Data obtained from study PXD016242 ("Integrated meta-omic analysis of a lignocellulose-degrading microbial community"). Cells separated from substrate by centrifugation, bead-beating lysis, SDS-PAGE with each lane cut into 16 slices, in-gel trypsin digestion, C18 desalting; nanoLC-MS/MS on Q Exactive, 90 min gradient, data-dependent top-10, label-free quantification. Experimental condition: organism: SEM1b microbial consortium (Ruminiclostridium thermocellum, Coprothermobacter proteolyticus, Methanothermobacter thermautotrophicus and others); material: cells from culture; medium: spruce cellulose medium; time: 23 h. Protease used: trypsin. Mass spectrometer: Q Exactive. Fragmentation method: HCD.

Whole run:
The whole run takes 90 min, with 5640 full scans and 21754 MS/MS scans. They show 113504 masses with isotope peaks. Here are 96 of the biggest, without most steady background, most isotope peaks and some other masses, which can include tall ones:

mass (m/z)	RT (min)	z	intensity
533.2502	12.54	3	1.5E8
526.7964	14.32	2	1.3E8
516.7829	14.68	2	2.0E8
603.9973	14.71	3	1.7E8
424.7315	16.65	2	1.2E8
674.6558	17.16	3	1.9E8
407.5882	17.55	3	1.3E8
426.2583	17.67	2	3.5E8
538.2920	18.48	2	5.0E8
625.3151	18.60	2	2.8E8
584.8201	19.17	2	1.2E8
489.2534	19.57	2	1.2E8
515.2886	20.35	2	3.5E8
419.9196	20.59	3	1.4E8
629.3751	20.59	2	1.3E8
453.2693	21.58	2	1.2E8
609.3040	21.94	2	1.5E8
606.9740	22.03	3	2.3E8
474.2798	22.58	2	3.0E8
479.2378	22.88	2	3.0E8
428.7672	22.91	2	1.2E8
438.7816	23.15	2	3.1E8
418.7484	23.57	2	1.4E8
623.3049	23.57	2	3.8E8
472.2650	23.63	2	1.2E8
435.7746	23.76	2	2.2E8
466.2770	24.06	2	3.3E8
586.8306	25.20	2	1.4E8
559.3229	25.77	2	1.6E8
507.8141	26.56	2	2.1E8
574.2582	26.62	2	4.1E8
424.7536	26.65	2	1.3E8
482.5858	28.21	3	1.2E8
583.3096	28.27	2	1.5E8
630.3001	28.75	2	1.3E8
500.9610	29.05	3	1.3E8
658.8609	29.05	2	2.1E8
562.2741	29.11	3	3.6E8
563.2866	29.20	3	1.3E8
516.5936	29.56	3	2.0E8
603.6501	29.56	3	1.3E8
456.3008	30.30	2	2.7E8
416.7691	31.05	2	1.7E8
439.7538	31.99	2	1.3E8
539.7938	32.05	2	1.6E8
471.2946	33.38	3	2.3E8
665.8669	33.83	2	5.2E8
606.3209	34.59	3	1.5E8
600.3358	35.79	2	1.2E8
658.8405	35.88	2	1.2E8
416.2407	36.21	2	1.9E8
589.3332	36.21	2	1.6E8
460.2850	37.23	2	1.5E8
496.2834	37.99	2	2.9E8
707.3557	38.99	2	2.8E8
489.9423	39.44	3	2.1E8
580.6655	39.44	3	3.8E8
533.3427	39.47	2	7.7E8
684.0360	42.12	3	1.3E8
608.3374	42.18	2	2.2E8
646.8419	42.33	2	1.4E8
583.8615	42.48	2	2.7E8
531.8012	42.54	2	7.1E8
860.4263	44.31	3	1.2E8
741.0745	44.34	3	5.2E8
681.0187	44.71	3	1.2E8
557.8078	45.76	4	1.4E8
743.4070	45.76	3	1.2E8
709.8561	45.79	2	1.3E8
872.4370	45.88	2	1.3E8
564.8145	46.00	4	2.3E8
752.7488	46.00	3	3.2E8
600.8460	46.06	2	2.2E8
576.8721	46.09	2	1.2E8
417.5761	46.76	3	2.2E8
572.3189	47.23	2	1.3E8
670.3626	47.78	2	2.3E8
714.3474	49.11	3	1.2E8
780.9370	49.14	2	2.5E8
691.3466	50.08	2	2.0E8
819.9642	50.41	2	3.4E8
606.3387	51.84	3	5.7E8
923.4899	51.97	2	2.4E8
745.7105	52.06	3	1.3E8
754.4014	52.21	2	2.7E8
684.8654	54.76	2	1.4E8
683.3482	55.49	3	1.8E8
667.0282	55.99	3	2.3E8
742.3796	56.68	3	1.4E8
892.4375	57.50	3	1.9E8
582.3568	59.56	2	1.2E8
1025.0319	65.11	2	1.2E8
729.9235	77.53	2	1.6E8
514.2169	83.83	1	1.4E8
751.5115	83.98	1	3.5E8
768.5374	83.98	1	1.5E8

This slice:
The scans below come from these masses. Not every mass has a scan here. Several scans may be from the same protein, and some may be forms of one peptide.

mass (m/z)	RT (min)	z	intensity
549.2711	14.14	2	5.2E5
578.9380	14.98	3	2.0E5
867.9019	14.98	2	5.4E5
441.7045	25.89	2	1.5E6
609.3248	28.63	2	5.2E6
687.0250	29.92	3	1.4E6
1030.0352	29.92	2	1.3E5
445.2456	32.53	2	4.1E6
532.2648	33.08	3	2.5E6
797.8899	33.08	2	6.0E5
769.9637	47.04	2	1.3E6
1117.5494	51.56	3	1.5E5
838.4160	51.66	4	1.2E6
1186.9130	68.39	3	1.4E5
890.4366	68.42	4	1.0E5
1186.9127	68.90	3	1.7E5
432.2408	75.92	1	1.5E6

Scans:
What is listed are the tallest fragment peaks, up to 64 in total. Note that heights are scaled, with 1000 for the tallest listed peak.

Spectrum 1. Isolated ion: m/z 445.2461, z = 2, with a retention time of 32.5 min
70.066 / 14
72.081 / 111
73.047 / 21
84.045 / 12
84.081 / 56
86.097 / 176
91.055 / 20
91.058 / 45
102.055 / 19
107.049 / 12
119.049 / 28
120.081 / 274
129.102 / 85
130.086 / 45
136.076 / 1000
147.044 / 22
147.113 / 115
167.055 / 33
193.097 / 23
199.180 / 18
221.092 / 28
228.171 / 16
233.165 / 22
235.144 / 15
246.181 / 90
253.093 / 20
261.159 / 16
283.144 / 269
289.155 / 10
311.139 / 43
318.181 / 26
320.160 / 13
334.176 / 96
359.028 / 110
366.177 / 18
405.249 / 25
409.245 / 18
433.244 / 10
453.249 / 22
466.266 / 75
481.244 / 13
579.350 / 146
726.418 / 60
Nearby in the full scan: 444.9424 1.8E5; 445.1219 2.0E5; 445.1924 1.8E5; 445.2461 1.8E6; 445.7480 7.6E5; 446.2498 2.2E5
Interpreted peaks:
ion	m/z
immonium V	72.081
immonium K-17	84.081
immonium L/I	86.097
immonium F	120.081
y(1)-18	129.102
y(1)-17	130.086
immonium Y	136.076
y(1)	147.113
int(GY-28)	193.097
int(GY)	221.092
y(2)-18	228.171
int(FL-28)	233.165
y(2)	246.181
int(FL)	261.159
a(2)	283.144
b(2)	311.139
int(FLG)	318.181
int(GYV)	320.160
int(LGY)	334.176
y(3)	409.245
int(LGYV)	433.244
a(4)	453.249
y(4)	466.266
b(4)	481.244
y(5)	579.350
y(6)	726.418
Ranking:
1. YFLGYVK, almost certain
Protein: PpiC-type peptidyl-prolyl cis-trans isomerase (Cthe_2633, A3DIQ3, Acetivibrio thermocellus)

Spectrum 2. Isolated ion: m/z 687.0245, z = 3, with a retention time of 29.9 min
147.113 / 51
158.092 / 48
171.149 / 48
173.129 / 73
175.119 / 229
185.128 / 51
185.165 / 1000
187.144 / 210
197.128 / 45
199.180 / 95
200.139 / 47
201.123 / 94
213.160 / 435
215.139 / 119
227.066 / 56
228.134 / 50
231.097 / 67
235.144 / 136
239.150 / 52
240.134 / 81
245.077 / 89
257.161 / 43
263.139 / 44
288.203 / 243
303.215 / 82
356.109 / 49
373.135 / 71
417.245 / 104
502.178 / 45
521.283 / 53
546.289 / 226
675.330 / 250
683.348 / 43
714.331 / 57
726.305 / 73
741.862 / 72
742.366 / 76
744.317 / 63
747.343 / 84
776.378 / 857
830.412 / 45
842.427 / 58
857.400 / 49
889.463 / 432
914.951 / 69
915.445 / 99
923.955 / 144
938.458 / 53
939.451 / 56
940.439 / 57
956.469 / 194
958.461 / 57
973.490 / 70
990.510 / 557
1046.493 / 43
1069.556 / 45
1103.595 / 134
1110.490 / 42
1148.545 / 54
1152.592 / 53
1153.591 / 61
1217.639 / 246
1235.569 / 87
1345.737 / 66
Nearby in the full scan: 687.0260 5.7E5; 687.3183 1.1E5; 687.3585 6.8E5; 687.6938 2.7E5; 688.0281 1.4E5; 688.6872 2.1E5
Interpreted peaks:
ion	m/z
y(1)-17	158.092
y(1)	175.119
a(2)	185.165
int(IT-28)	187.144
int(IT-18)	197.128
int(NI-28)	200.139
b(2)	213.160
int(IT)	215.139
int(ED-18)	227.066
int(NI)	228.134
int(TE)	231.097
int(ED)	245.077
int(QK)	257.161
y(2)	288.203
int(DEQ)	373.135
y(3)	417.245
int(EDEQ)	502.178
y(4)	546.289
y(5)	675.330
b(6)	714.331
y(6)	776.378
b(7)	842.427
y(7)	889.463
y(15)-18^2	914.951
y(15)-17^2	915.445
y(15)^2	923.955
b(8)-18	938.458
b(8)-17	939.451
b(8)	956.469
y(16)^2	973.490
y(8)	990.510
b(9)	1069.556
y(9)	1103.595
b(10)-18	1152.592
b(10)-18 13C	1153.591
y(10)	1217.639
y(11)	1345.737
Ranking:
1. LVEDEQKNITITEEELR, almost certain
Protein: PpiC-type peptidyl-prolyl cis-trans isomerase (Cthe_2633, A3DIQ3, Acetivibrio thermocellus)

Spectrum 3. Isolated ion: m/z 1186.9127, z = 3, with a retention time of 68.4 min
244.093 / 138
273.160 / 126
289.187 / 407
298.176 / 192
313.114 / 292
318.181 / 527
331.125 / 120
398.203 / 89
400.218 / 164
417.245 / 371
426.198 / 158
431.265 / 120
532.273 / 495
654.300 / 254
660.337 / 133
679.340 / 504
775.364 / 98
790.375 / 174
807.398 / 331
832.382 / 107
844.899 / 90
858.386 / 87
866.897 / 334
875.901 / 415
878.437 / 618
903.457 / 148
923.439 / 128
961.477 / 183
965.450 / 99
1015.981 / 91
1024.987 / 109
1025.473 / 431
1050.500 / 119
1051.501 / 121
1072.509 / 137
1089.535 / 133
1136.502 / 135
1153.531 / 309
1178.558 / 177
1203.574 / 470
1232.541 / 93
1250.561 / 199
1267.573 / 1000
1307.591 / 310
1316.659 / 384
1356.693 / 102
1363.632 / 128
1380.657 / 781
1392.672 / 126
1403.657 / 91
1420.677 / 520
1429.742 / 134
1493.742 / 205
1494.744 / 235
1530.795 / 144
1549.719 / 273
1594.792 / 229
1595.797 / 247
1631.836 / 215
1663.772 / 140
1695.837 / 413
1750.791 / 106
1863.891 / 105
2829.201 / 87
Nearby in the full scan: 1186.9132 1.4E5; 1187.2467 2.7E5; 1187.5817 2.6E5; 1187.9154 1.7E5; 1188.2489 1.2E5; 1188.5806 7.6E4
Interpreted peaks:
ion	m/z
int(EN)	244.093
y(3)	289.187
int(ENS-18)	313.114
b(3)	318.181
int(ENS)	331.125
y(4)-17	400.218
y(4)	417.245
b(4)	431.265
y(5)	532.273
b(11)^2	654.300
b(6)	660.337
y(6)	679.340
b(13)^2	775.364
y(7)-17	790.375
y(7)	807.398
b(14)^2	832.382
b(15)-18^2	866.897
b(15)^2	875.901
y(8)	878.437
b(8)	903.457
b(16)-18^2	923.439
y(9)-64	961.477
b(18)-17^2	1024.987
y(9)	1025.473
b(9)	1050.500
b(9) 13C	1051.501
y(10)-64	1089.535
y(10)-17	1136.502
y(10)	1153.531
b(10)	1178.558
y(11)-64	1203.574
y(11)	1267.573
b(11)	1307.591
y(12)-64	1316.659
y(12)-17	1363.632
y(12)	1380.657
b(12)-17	1403.657
b(12)	1420.677
y(13)-64	1429.742
y(13)	1493.742
y(13) 13C	1494.744
y(14)-64	1530.795
b(13)	1549.719
y(14)	1594.792
y(14) 13C	1595.797
y(15)-64	1631.836
b(14)	1663.772
y(15)	1695.837
b(15)	1750.791
b(16)	1863.891
Ranking:
1. GLFLNDKDM(ox)QEIENSITTLLNQM(ox)AQFDQAAK, almost certain
Protein: PpiC-type peptidyl-prolyl cis-trans isomerase (Cthe_2633, A3DIQ3, Acetivibrio thermocellus)

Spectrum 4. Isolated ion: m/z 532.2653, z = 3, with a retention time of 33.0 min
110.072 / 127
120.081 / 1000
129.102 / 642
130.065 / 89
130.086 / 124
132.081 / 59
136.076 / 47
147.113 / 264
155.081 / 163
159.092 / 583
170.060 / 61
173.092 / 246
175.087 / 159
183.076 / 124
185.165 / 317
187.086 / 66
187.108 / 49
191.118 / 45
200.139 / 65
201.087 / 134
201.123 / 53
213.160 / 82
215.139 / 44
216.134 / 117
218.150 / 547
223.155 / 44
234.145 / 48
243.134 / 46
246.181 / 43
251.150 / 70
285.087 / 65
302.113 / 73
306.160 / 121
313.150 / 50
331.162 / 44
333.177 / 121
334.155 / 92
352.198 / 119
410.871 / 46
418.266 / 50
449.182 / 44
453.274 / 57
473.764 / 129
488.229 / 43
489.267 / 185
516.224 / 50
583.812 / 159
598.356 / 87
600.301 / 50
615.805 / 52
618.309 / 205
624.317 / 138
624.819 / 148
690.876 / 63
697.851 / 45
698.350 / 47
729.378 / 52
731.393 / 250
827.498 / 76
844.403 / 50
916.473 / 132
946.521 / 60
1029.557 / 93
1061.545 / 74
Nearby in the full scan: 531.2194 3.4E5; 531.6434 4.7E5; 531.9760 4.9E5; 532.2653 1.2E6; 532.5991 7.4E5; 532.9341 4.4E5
Interpreted peaks:
ion	m/z
immonium F	120.081
y(1)-18	129.102
y(1)-17	130.086
y(1)	147.113
immonium W	159.092
a(2)	173.092
b(2)-18	183.076
y(2)-18	200.139
b(2)	201.087
y(2)-17	201.123
int(IE-28)	215.139
int(SK)	216.134
y(2)	218.150
int(IE)	243.134
int(WD)	302.113
int(FW-28)	306.160
int(DSK-18)	313.150
int(DSK)	331.162
y(3)	333.177
int(FW)	334.155
int(FWD)	449.182
y(9)^2	473.764
y(5)	489.267
b(4)-18	516.224
y(6)-18	600.301
y(11)-17^2	615.805
y(6)	618.309
y(11)^2	624.317
y(11)^2 13C	624.819
y(12)^2	697.851
y(12)^2 13C	698.350
y(7)	731.393
y(9)	946.521
y(10)	1061.545
Ranking:
1. EAFWDSKIEGVDAK, almost certain
Protein: PpiC-type peptidyl-prolyl cis-trans isomerase (Cthe_2633, A3DIQ3, Acetivibrio thermocellus)

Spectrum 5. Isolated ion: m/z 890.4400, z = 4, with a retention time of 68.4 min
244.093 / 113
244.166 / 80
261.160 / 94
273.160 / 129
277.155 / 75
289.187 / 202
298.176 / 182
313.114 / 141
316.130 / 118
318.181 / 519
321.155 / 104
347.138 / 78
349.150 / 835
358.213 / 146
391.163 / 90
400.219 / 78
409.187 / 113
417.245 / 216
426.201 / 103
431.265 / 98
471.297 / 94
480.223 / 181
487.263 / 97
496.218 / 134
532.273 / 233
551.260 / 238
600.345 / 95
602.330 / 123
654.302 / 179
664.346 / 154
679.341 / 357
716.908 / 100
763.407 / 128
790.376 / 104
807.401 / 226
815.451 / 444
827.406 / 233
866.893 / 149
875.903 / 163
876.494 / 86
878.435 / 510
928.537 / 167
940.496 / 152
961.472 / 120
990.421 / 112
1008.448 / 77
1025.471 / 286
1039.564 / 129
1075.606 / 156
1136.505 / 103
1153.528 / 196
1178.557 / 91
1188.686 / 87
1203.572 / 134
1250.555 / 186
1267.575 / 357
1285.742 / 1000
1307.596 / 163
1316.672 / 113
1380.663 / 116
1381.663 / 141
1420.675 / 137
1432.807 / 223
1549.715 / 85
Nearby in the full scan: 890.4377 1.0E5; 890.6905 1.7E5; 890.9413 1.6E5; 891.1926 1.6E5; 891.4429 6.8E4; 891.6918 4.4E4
The same neutral mass as scan 3, at another charge and at about the same time. The peaks in common include scan 3's y(5), y(6), y(7), y(8), y(9), y(10), y(11) and y(12).
Interpreted peaks:
ion	m/z
int(EN)	244.093
int(LF)	261.160
y(3)	289.187
b(3)	318.181
int(QM(ox)A)	347.138
int(KDM(ox))	391.163
y(4)-17	400.219
y(4)	417.245
b(4)	431.265
y(5)	532.273
b(11)^2	654.302
y(6)	679.341
y(7)-17	790.376
y(7)	807.401
b(15)-18^2	866.893
b(15)^2	875.903
y(8)	878.435
y(9)-64	961.472
y(9)-17	1008.448
y(9)	1025.471
y(10)-17	1136.505
y(10)	1153.528
b(10)	1178.557
y(11)-64	1203.572
y(11)-17	1250.555
y(11)	1267.575
b(11)	1307.596
y(12)	1380.663
y(12) 13C	1381.663
b(12)	1420.675
b(13)	1549.715
Ranking:
1. GLFLNDKDM(ox)QEIENSITTLLNQM(ox)AQFDQAAK, highly likely
Protein: PpiC-type peptidyl-prolyl cis-trans isomerase (Cthe_2633, A3DIQ3, Acetivibrio thermocellus)

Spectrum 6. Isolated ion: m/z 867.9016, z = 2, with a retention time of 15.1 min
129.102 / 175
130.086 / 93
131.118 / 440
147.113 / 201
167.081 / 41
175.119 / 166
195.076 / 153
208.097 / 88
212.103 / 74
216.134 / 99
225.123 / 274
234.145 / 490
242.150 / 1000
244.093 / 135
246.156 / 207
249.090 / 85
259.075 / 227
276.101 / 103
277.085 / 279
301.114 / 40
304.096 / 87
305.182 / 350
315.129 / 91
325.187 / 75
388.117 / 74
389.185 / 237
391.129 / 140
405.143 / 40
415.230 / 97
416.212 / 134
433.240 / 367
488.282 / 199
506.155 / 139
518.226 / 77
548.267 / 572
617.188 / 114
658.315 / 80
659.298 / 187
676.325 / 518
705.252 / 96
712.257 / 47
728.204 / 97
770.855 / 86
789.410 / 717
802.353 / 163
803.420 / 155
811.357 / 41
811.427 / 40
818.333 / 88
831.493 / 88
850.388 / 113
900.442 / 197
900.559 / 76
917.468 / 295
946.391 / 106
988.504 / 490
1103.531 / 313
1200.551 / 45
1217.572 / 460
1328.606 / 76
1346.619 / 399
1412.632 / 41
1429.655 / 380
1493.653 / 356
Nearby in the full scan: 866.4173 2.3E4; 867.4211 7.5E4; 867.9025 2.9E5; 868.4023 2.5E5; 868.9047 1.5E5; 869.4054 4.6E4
Interpreted peaks:
ion	m/z
y(1)-18	129.102
y(1)-17	130.086
y(1)	147.113
y(2)-18	216.134
b(2)-17	225.123
y(2)	234.145
b(2)	242.150
int(EN)	244.093
int(M(ox)E-28)	249.090
int(M(ox)E-18)	259.075
int(QM(ox))	276.101
int(M(ox)E)	277.085
int(NDA)	301.114
y(3)	305.182
int(DAQ)	315.129
b(3)-64	325.187
b(3)	389.185
int(M(ox)EN)	391.129
int(QM(ox)E)	405.143
y(4)-18	415.230
y(4)-17	416.212
y(4)	433.240
int(M(ox)END)	506.155
b(4)	518.226
y(5)	548.267
y(6)-18	658.315
y(6)-17	659.298
y(6)	676.325
y(7)	789.410
y(14)-18^2	802.353
y(14)^2	811.357
b(7)	818.333
y(8)-17	900.442
y(8)	917.468
b(8)	946.391
y(9)	988.504
y(10)	1103.531
y(11)-17	1200.551
y(11)	1217.572
y(12)-18	1328.606
y(12)	1346.619
y(13)-64	1429.655
y(13)	1493.653
Ranking:
1. IQM(ox)ENDAQLQDQASK, almost certain
Protein: PpiC-type peptidyl-prolyl cis-trans isomerase (Cthe_2633, A3DIQ3, Acetivibrio thermocellus)

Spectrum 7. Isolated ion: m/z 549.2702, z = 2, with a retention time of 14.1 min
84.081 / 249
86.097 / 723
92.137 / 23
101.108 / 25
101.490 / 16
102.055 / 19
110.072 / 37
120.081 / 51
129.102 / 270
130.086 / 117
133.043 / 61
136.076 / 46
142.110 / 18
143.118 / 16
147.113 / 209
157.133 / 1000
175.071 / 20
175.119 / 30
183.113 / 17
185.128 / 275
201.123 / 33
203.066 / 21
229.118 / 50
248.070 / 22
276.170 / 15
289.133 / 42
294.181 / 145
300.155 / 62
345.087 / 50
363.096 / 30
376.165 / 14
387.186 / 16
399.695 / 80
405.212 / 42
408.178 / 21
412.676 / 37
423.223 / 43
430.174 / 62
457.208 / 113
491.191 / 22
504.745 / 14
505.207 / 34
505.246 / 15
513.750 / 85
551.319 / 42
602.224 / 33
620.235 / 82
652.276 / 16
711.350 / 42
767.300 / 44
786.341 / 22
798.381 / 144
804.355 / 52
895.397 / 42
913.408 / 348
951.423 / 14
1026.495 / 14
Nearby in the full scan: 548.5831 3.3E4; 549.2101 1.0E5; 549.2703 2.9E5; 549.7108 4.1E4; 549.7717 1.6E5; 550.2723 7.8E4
Interpreted peaks:
ion	m/z
immonium K-17	84.081
immonium L/I	86.097
immonium K	101.108
immonium E	102.055
immonium F	120.081
y(1)-18	129.102
y(1)-17	130.086
immonium C(cam)	133.043
y(1)	147.113
a(2)	157.133
int(DS-28)	175.071
b(2)	185.128
int(LD-28)	201.123
int(DS)	203.066
int(LD)	229.118
int(SC(cam))	248.070
y(2)-18	276.170
int(C(cam)K)	289.133
y(2)	294.181
b(3)	300.155
int(DSC(cam)-18)	345.087
int(DSC(cam))	363.096
int(SC(cam)K)	376.165
b(4)	387.186
y(6)^2	399.695
y(3)-18	405.212
y(3)	423.223
y(7)^2	457.208
int(DSC(cam)K)	491.191
y(8)-18^2	504.745
int(SC(cam)KE)	505.207
y(8)-18^2 13C	505.246
y(8)^2	513.750
y(4)	551.319
y(5)	711.350
b(7)-18	786.341
y(6)	798.381
b(7)	804.355
y(7)-18	895.397
y(7)	913.408
b(8)	951.423
y(8)	1026.495
Ranking:
1. ALDSC(cam)KEFK, almost certain
Protein: PpiC-type peptidyl-prolyl cis-trans isomerase (Cthe_2633, A3DIQ3, Acetivibrio thermocellus)

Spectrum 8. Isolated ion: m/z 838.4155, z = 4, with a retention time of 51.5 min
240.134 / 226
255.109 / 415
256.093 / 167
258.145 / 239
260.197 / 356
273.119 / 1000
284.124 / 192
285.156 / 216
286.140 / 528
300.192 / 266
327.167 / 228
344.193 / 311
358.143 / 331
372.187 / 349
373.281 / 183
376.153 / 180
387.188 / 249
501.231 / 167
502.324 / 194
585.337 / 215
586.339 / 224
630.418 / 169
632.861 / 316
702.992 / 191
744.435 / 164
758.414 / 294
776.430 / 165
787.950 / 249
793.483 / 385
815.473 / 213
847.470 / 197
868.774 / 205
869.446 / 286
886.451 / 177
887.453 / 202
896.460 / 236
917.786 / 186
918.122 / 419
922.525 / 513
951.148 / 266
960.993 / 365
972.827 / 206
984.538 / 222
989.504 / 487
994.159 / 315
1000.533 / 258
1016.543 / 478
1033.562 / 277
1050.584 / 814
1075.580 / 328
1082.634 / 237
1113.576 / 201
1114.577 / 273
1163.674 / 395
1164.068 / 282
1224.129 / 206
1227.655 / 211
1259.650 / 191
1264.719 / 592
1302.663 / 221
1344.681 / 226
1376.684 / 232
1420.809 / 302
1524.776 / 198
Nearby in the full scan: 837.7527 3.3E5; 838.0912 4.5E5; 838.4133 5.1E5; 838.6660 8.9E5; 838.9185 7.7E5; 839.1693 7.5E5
Interpreted peaks:
ion	m/z
int(TGV-18)	240.134
b(3)-18	255.109
b(3)-17	256.093
int(TGV)	258.145
y(2)	260.197
b(3)	273.119
int(GVE)	286.140
a(4)	344.193
int(EVM(ox)-18)	358.143
b(4)	372.187
y(3)	373.281
int(EVM(ox))	376.153
int(TGVE)	387.188
b(5)	501.231
y(4)	502.324
y(5)	630.418
y(10)^2	632.861
y(6)	793.483
y(22)^3	868.774
y(23)^3	917.786
y(23)^3 13C	918.122
y(7)	922.525
y(8)-17	1033.562
y(8)	1050.584
y(9)	1163.674
y(10)	1264.719
y(22)^2	1302.663
y(12)	1420.809
Ranking:
1. NTGVEVM(ox)SAEEM(ox)LKDTYGVTIQEYKEILK, almost certain
Protein: PpiC-type peptidyl-prolyl cis-trans isomerase (Cthe_2633, A3DIQ3, Acetivibrio thermocellus)

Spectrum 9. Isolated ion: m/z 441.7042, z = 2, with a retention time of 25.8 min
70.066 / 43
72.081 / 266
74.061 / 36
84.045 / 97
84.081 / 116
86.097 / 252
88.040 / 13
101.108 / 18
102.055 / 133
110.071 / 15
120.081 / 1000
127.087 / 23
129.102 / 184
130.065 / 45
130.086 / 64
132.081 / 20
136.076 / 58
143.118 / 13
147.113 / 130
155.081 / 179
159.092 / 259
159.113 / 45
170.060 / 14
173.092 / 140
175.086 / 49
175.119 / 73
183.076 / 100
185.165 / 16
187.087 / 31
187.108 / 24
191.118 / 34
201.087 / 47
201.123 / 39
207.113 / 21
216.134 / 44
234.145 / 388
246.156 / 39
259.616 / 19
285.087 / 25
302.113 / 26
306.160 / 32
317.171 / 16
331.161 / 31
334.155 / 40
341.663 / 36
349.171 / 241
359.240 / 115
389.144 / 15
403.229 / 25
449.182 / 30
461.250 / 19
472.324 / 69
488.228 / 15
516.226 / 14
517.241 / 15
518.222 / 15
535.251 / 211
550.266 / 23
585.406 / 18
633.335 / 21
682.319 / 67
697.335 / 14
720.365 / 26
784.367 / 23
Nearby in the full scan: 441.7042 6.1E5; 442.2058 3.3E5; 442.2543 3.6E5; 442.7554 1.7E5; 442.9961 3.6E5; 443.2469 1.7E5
Against scan 4, the neutral mass is about 712.38 Da lighter. Recurring here: scan 4's b(2) and y(1). Moved by the same mass, divided by the ion's charge: that scan's y(9) to 234.145 (y(2) here), y(10) to 349.171 (y(3) here), y(12)^2 to 341.663 (y(5)^2 here).
Interpreted peaks:
ion	m/z
immonium E-18	84.045
immonium K-17	84.081
immonium D	88.040
immonium K	101.108
a(1)	102.055
immonium F	120.081
y(1)-18	129.102
y(1)-17	130.086
y(1)	147.113
immonium W	159.092
a(2)	173.092
b(2)-18	183.076
b(2)	201.087
y(2)-18	216.134
y(2)	234.145
y(4)-17^2	259.616
int(WD)	302.113
int(FW-28)	306.160
y(3)-18	331.161
int(FW)	334.155
y(5)^2	341.663
y(3)	349.171
int(WDS)	389.144
int(FWD)	449.182
b(4)-18	516.226
y(4)-18	517.241
y(4)-17	518.222
y(4)	535.251
y(5)	682.319
Ranking:
1. EAFWDSK, almost certain
Protein: PpiC-type peptidyl-prolyl cis-trans isomerase (Cthe_2633, A3DIQ3, Acetivibrio thermocellus)

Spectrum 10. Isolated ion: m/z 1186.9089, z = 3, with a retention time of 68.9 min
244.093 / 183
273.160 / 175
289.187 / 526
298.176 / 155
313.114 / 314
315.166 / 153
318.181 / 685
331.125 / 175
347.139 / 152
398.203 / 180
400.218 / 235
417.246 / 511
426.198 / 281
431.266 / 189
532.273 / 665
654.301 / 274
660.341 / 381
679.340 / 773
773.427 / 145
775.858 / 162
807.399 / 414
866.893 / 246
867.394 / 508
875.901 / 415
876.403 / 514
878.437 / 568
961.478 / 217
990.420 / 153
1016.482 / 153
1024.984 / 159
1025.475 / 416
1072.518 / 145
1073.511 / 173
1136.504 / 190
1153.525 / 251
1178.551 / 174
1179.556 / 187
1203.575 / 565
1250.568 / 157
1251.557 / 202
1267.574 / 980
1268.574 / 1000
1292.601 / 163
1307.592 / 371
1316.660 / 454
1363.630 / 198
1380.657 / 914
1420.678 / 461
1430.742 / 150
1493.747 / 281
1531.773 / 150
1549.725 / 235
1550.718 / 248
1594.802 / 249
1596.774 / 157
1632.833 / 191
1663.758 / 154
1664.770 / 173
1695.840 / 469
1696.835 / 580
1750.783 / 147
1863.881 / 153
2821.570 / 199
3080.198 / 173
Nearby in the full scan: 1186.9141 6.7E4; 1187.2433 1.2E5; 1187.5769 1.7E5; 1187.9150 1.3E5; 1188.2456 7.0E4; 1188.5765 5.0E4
The same precursor as scan 3 and at about the same time. The peaks in common include scan 3's y(8), y(9), y(10), y(11), y(12), y(13), y(14) and y(15).
Interpreted peaks:
ion	m/z
int(EN)	244.093
y(3)	289.187
int(ENS-18)	313.114
int(NSI)	315.166
b(3)	318.181
int(ENS)	331.125
int(QM(ox)A)	347.139
y(4)-17	400.218
y(4)	417.246
b(4)	431.266
y(5)	532.273
b(11)^2	654.301
b(6)	660.341
y(6)	679.340
y(7)	807.399
b(15)-18^2	866.893
b(15)-17^2	867.394
b(15)^2	875.901
b(15)^2 13C	876.403
y(8)	878.437
y(9)-64	961.478
b(18)-17^2	1024.984
y(9)	1025.475
y(10)-17	1136.504
y(10)	1153.525
b(10)	1178.551
b(10) 13C	1179.556
y(11)-64	1203.575
y(11)	1267.574
y(11) 13C	1268.574
b(11)	1307.592
y(12)-64	1316.660
y(12)-17	1363.630
y(12)	1380.657
b(12)	1420.678
y(13)	1493.747
b(13)	1549.725
b(13) 13C	1550.718
y(14)	1594.802
b(14)	1663.758
b(14) 13C	1664.770
y(15)	1695.840
y(15) 13C	1696.835
b(15)	1750.783
b(16)	1863.881
Ranking:
1. GLFLNDKDM(ox)QEIENSITTLLNQM(ox)AQFDQAAK, almost certain
Protein: PpiC-type peptidyl-prolyl cis-trans isomerase (Cthe_2633, A3DIQ3, Acetivibrio thermocellus)

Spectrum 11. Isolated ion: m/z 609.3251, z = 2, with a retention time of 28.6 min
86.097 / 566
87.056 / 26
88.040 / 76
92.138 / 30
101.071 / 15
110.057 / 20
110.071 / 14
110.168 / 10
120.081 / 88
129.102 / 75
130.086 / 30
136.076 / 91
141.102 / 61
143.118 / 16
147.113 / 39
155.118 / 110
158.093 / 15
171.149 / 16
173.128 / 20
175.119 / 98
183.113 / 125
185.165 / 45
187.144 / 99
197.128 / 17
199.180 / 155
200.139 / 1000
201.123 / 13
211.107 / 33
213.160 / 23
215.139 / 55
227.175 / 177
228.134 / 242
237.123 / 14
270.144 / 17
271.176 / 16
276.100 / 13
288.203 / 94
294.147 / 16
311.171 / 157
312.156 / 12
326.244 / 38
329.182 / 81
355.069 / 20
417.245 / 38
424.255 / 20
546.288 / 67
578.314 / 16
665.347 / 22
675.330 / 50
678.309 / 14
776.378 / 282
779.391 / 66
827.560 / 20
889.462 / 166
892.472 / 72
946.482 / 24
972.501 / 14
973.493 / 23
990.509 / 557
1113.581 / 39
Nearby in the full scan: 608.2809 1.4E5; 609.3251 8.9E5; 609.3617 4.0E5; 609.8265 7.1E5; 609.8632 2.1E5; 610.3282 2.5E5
Compared with scan 2, this peptide measures about 841.42 Da lighter. Recurring here: that scan's y(1), y(2), y(3), y(4), y(5), y(6), y(7) and y(8). Moved by the same mass: that scan's b(9) to 228.134 (b(2) here).
Interpreted peaks:
ion	m/z
immonium L/I	86.097
a(1)	87.056
y(1)-17	158.093
y(1)	175.119
int(IT-28)	187.144
int(IT-18)	197.128
a(2)	200.139
b(2)-17	211.107
int(IT)	215.139
b(2)	228.134
y(2)-17	271.176
y(2)	288.203
b(3)-18	311.171
b(3)-17	312.156
b(3)	329.182
y(3)	417.245
b(4)-18	424.255
y(4)	546.288
y(5)	675.330
y(6)	776.378
y(7)	889.462
y(8)-18	972.501
y(8)	990.509
Ranking:
1. NITITEEELR, almost certain
Protein: PpiC-type peptidyl-prolyl cis-trans isomerase (Cthe_2633, A3DIQ3, Acetivibrio thermocellus)
Likely also present: ILVINSGSSSLK/2 at m/z 609.36, with y(1) 147.113, b(2) 227.175, b(3) 326.244, y(6) 578.314, y(7) 665.347, y(8) 779.391, y(9) 892.472

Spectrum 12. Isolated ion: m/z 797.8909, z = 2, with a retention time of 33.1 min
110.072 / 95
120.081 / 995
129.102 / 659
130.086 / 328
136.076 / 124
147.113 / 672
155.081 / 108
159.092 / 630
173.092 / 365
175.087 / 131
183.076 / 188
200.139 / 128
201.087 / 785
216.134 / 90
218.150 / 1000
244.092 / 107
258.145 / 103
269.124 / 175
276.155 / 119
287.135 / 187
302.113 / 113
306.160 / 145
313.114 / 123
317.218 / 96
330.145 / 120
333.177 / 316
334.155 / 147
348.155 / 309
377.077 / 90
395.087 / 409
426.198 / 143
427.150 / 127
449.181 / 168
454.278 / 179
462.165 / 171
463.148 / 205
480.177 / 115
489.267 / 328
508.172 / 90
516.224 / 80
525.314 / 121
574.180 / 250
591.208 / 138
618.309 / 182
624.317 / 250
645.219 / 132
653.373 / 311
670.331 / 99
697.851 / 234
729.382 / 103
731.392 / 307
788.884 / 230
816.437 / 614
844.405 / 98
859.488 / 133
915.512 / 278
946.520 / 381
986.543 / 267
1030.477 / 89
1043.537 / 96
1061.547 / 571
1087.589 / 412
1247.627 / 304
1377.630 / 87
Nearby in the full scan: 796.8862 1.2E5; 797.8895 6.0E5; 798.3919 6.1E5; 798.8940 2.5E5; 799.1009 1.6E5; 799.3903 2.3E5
The same neutral mass as scan 4, in a different charge state and at about the same time. Recurring here: scan 4's y(3), y(5), y(6), y(7), y(9), y(10), y(11)^2 and y(12)^2.
Interpreted peaks:
ion	m/z
immonium F	120.081
y(1)-18	129.102
y(1)-17	130.086
y(1)	147.113
immonium W	159.092
a(2)	173.092
b(2)-18	183.076
y(2)-18	200.139
b(2)	201.087
int(SK)	216.134
y(2)	218.150
int(WD)	302.113
int(FW-28)	306.160
b(3)-18	330.145
y(3)	333.177
int(FW)	334.155
b(3)	348.155
int(FWD)	449.181
y(5)	489.267
b(4)-18	516.224
y(6)	618.309
y(11)^2	624.317
y(12)^2	697.851
y(7)	731.392
precursor-18^2	788.884
y(8)	859.488
y(9)	946.520
y(10)-18	1043.537
y(10)	1061.547
y(11)	1247.627
b(12)	1377.630
Ranking:
1. EAFWDSKIEGVDAK, almost certain
Protein: PpiC-type peptidyl-prolyl cis-trans isomerase (Cthe_2633, A3DIQ3, Acetivibrio thermocellus)

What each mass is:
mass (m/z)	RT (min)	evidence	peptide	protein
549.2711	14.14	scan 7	ALDSC(cam)KEFK	PpiC-type peptidyl-prolyl cis-trans isomerase (A3DIQ3)
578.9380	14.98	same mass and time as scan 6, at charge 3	IQM(ox)ENDAQLQDQASK	PpiC-type peptidyl-prolyl cis-trans isomerase (A3DIQ3)
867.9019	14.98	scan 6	IQM(ox)ENDAQLQDQASK	PpiC-type peptidyl-prolyl cis-trans isomerase (A3DIQ3)
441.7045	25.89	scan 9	EAFWDSK	PpiC-type peptidyl-prolyl cis-trans isomerase (A3DIQ3)
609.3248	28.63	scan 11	NITITEEELR	PpiC-type peptidyl-prolyl cis-trans isomerase (A3DIQ3)
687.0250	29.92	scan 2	LVEDEQKNITITEEELR	PpiC-type peptidyl-prolyl cis-trans isomerase (A3DIQ3)
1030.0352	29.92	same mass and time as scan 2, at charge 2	LVEDEQKNITITEEELR	PpiC-type peptidyl-prolyl cis-trans isomerase (A3DIQ3)
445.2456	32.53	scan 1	YFLGYVK	PpiC-type peptidyl-prolyl cis-trans isomerase (A3DIQ3)
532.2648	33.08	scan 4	EAFWDSKIEGVDAK	PpiC-type peptidyl-prolyl cis-trans isomerase (A3DIQ3)
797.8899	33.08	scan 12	EAFWDSKIEGVDAK	PpiC-type peptidyl-prolyl cis-trans isomerase (A3DIQ3)
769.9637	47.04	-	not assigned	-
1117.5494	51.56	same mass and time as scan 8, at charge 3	NTGVEVM(ox)SAEEM(ox)LKDTYGVTIQEYKEILK	PpiC-type peptidyl-prolyl cis-trans isomerase (A3DIQ3)
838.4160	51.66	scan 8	NTGVEVM(ox)SAEEM(ox)LKDTYGVTIQEYKEILK	PpiC-type peptidyl-prolyl cis-trans isomerase (A3DIQ3)
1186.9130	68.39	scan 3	GLFLNDKDM(ox)QEIENSITTLLNQM(ox)AQFDQAAK	PpiC-type peptidyl-prolyl cis-trans isomerase (A3DIQ3)
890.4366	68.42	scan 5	GLFLNDKDM(ox)QEIENSITTLLNQM(ox)AQFDQAAK	PpiC-type peptidyl-prolyl cis-trans isomerase (A3DIQ3)
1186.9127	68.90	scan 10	GLFLNDKDM(ox)QEIENSITTLLNQM(ox)AQFDQAAK	PpiC-type peptidyl-prolyl cis-trans isomerase (A3DIQ3)
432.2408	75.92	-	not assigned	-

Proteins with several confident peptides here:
- Scans 1, 2, 3, 4, 5, 6, 7, 8, 9, 10, 11 and 12: 9 peptides of PpiC-type peptidyl-prolyl cis-trans isomerase (Cthe_2633, A3DIQ3, Acetivibrio thermocellus). These scans cover residues 55-90, 97-105, 115-174 and 182-198 of its 364 residues.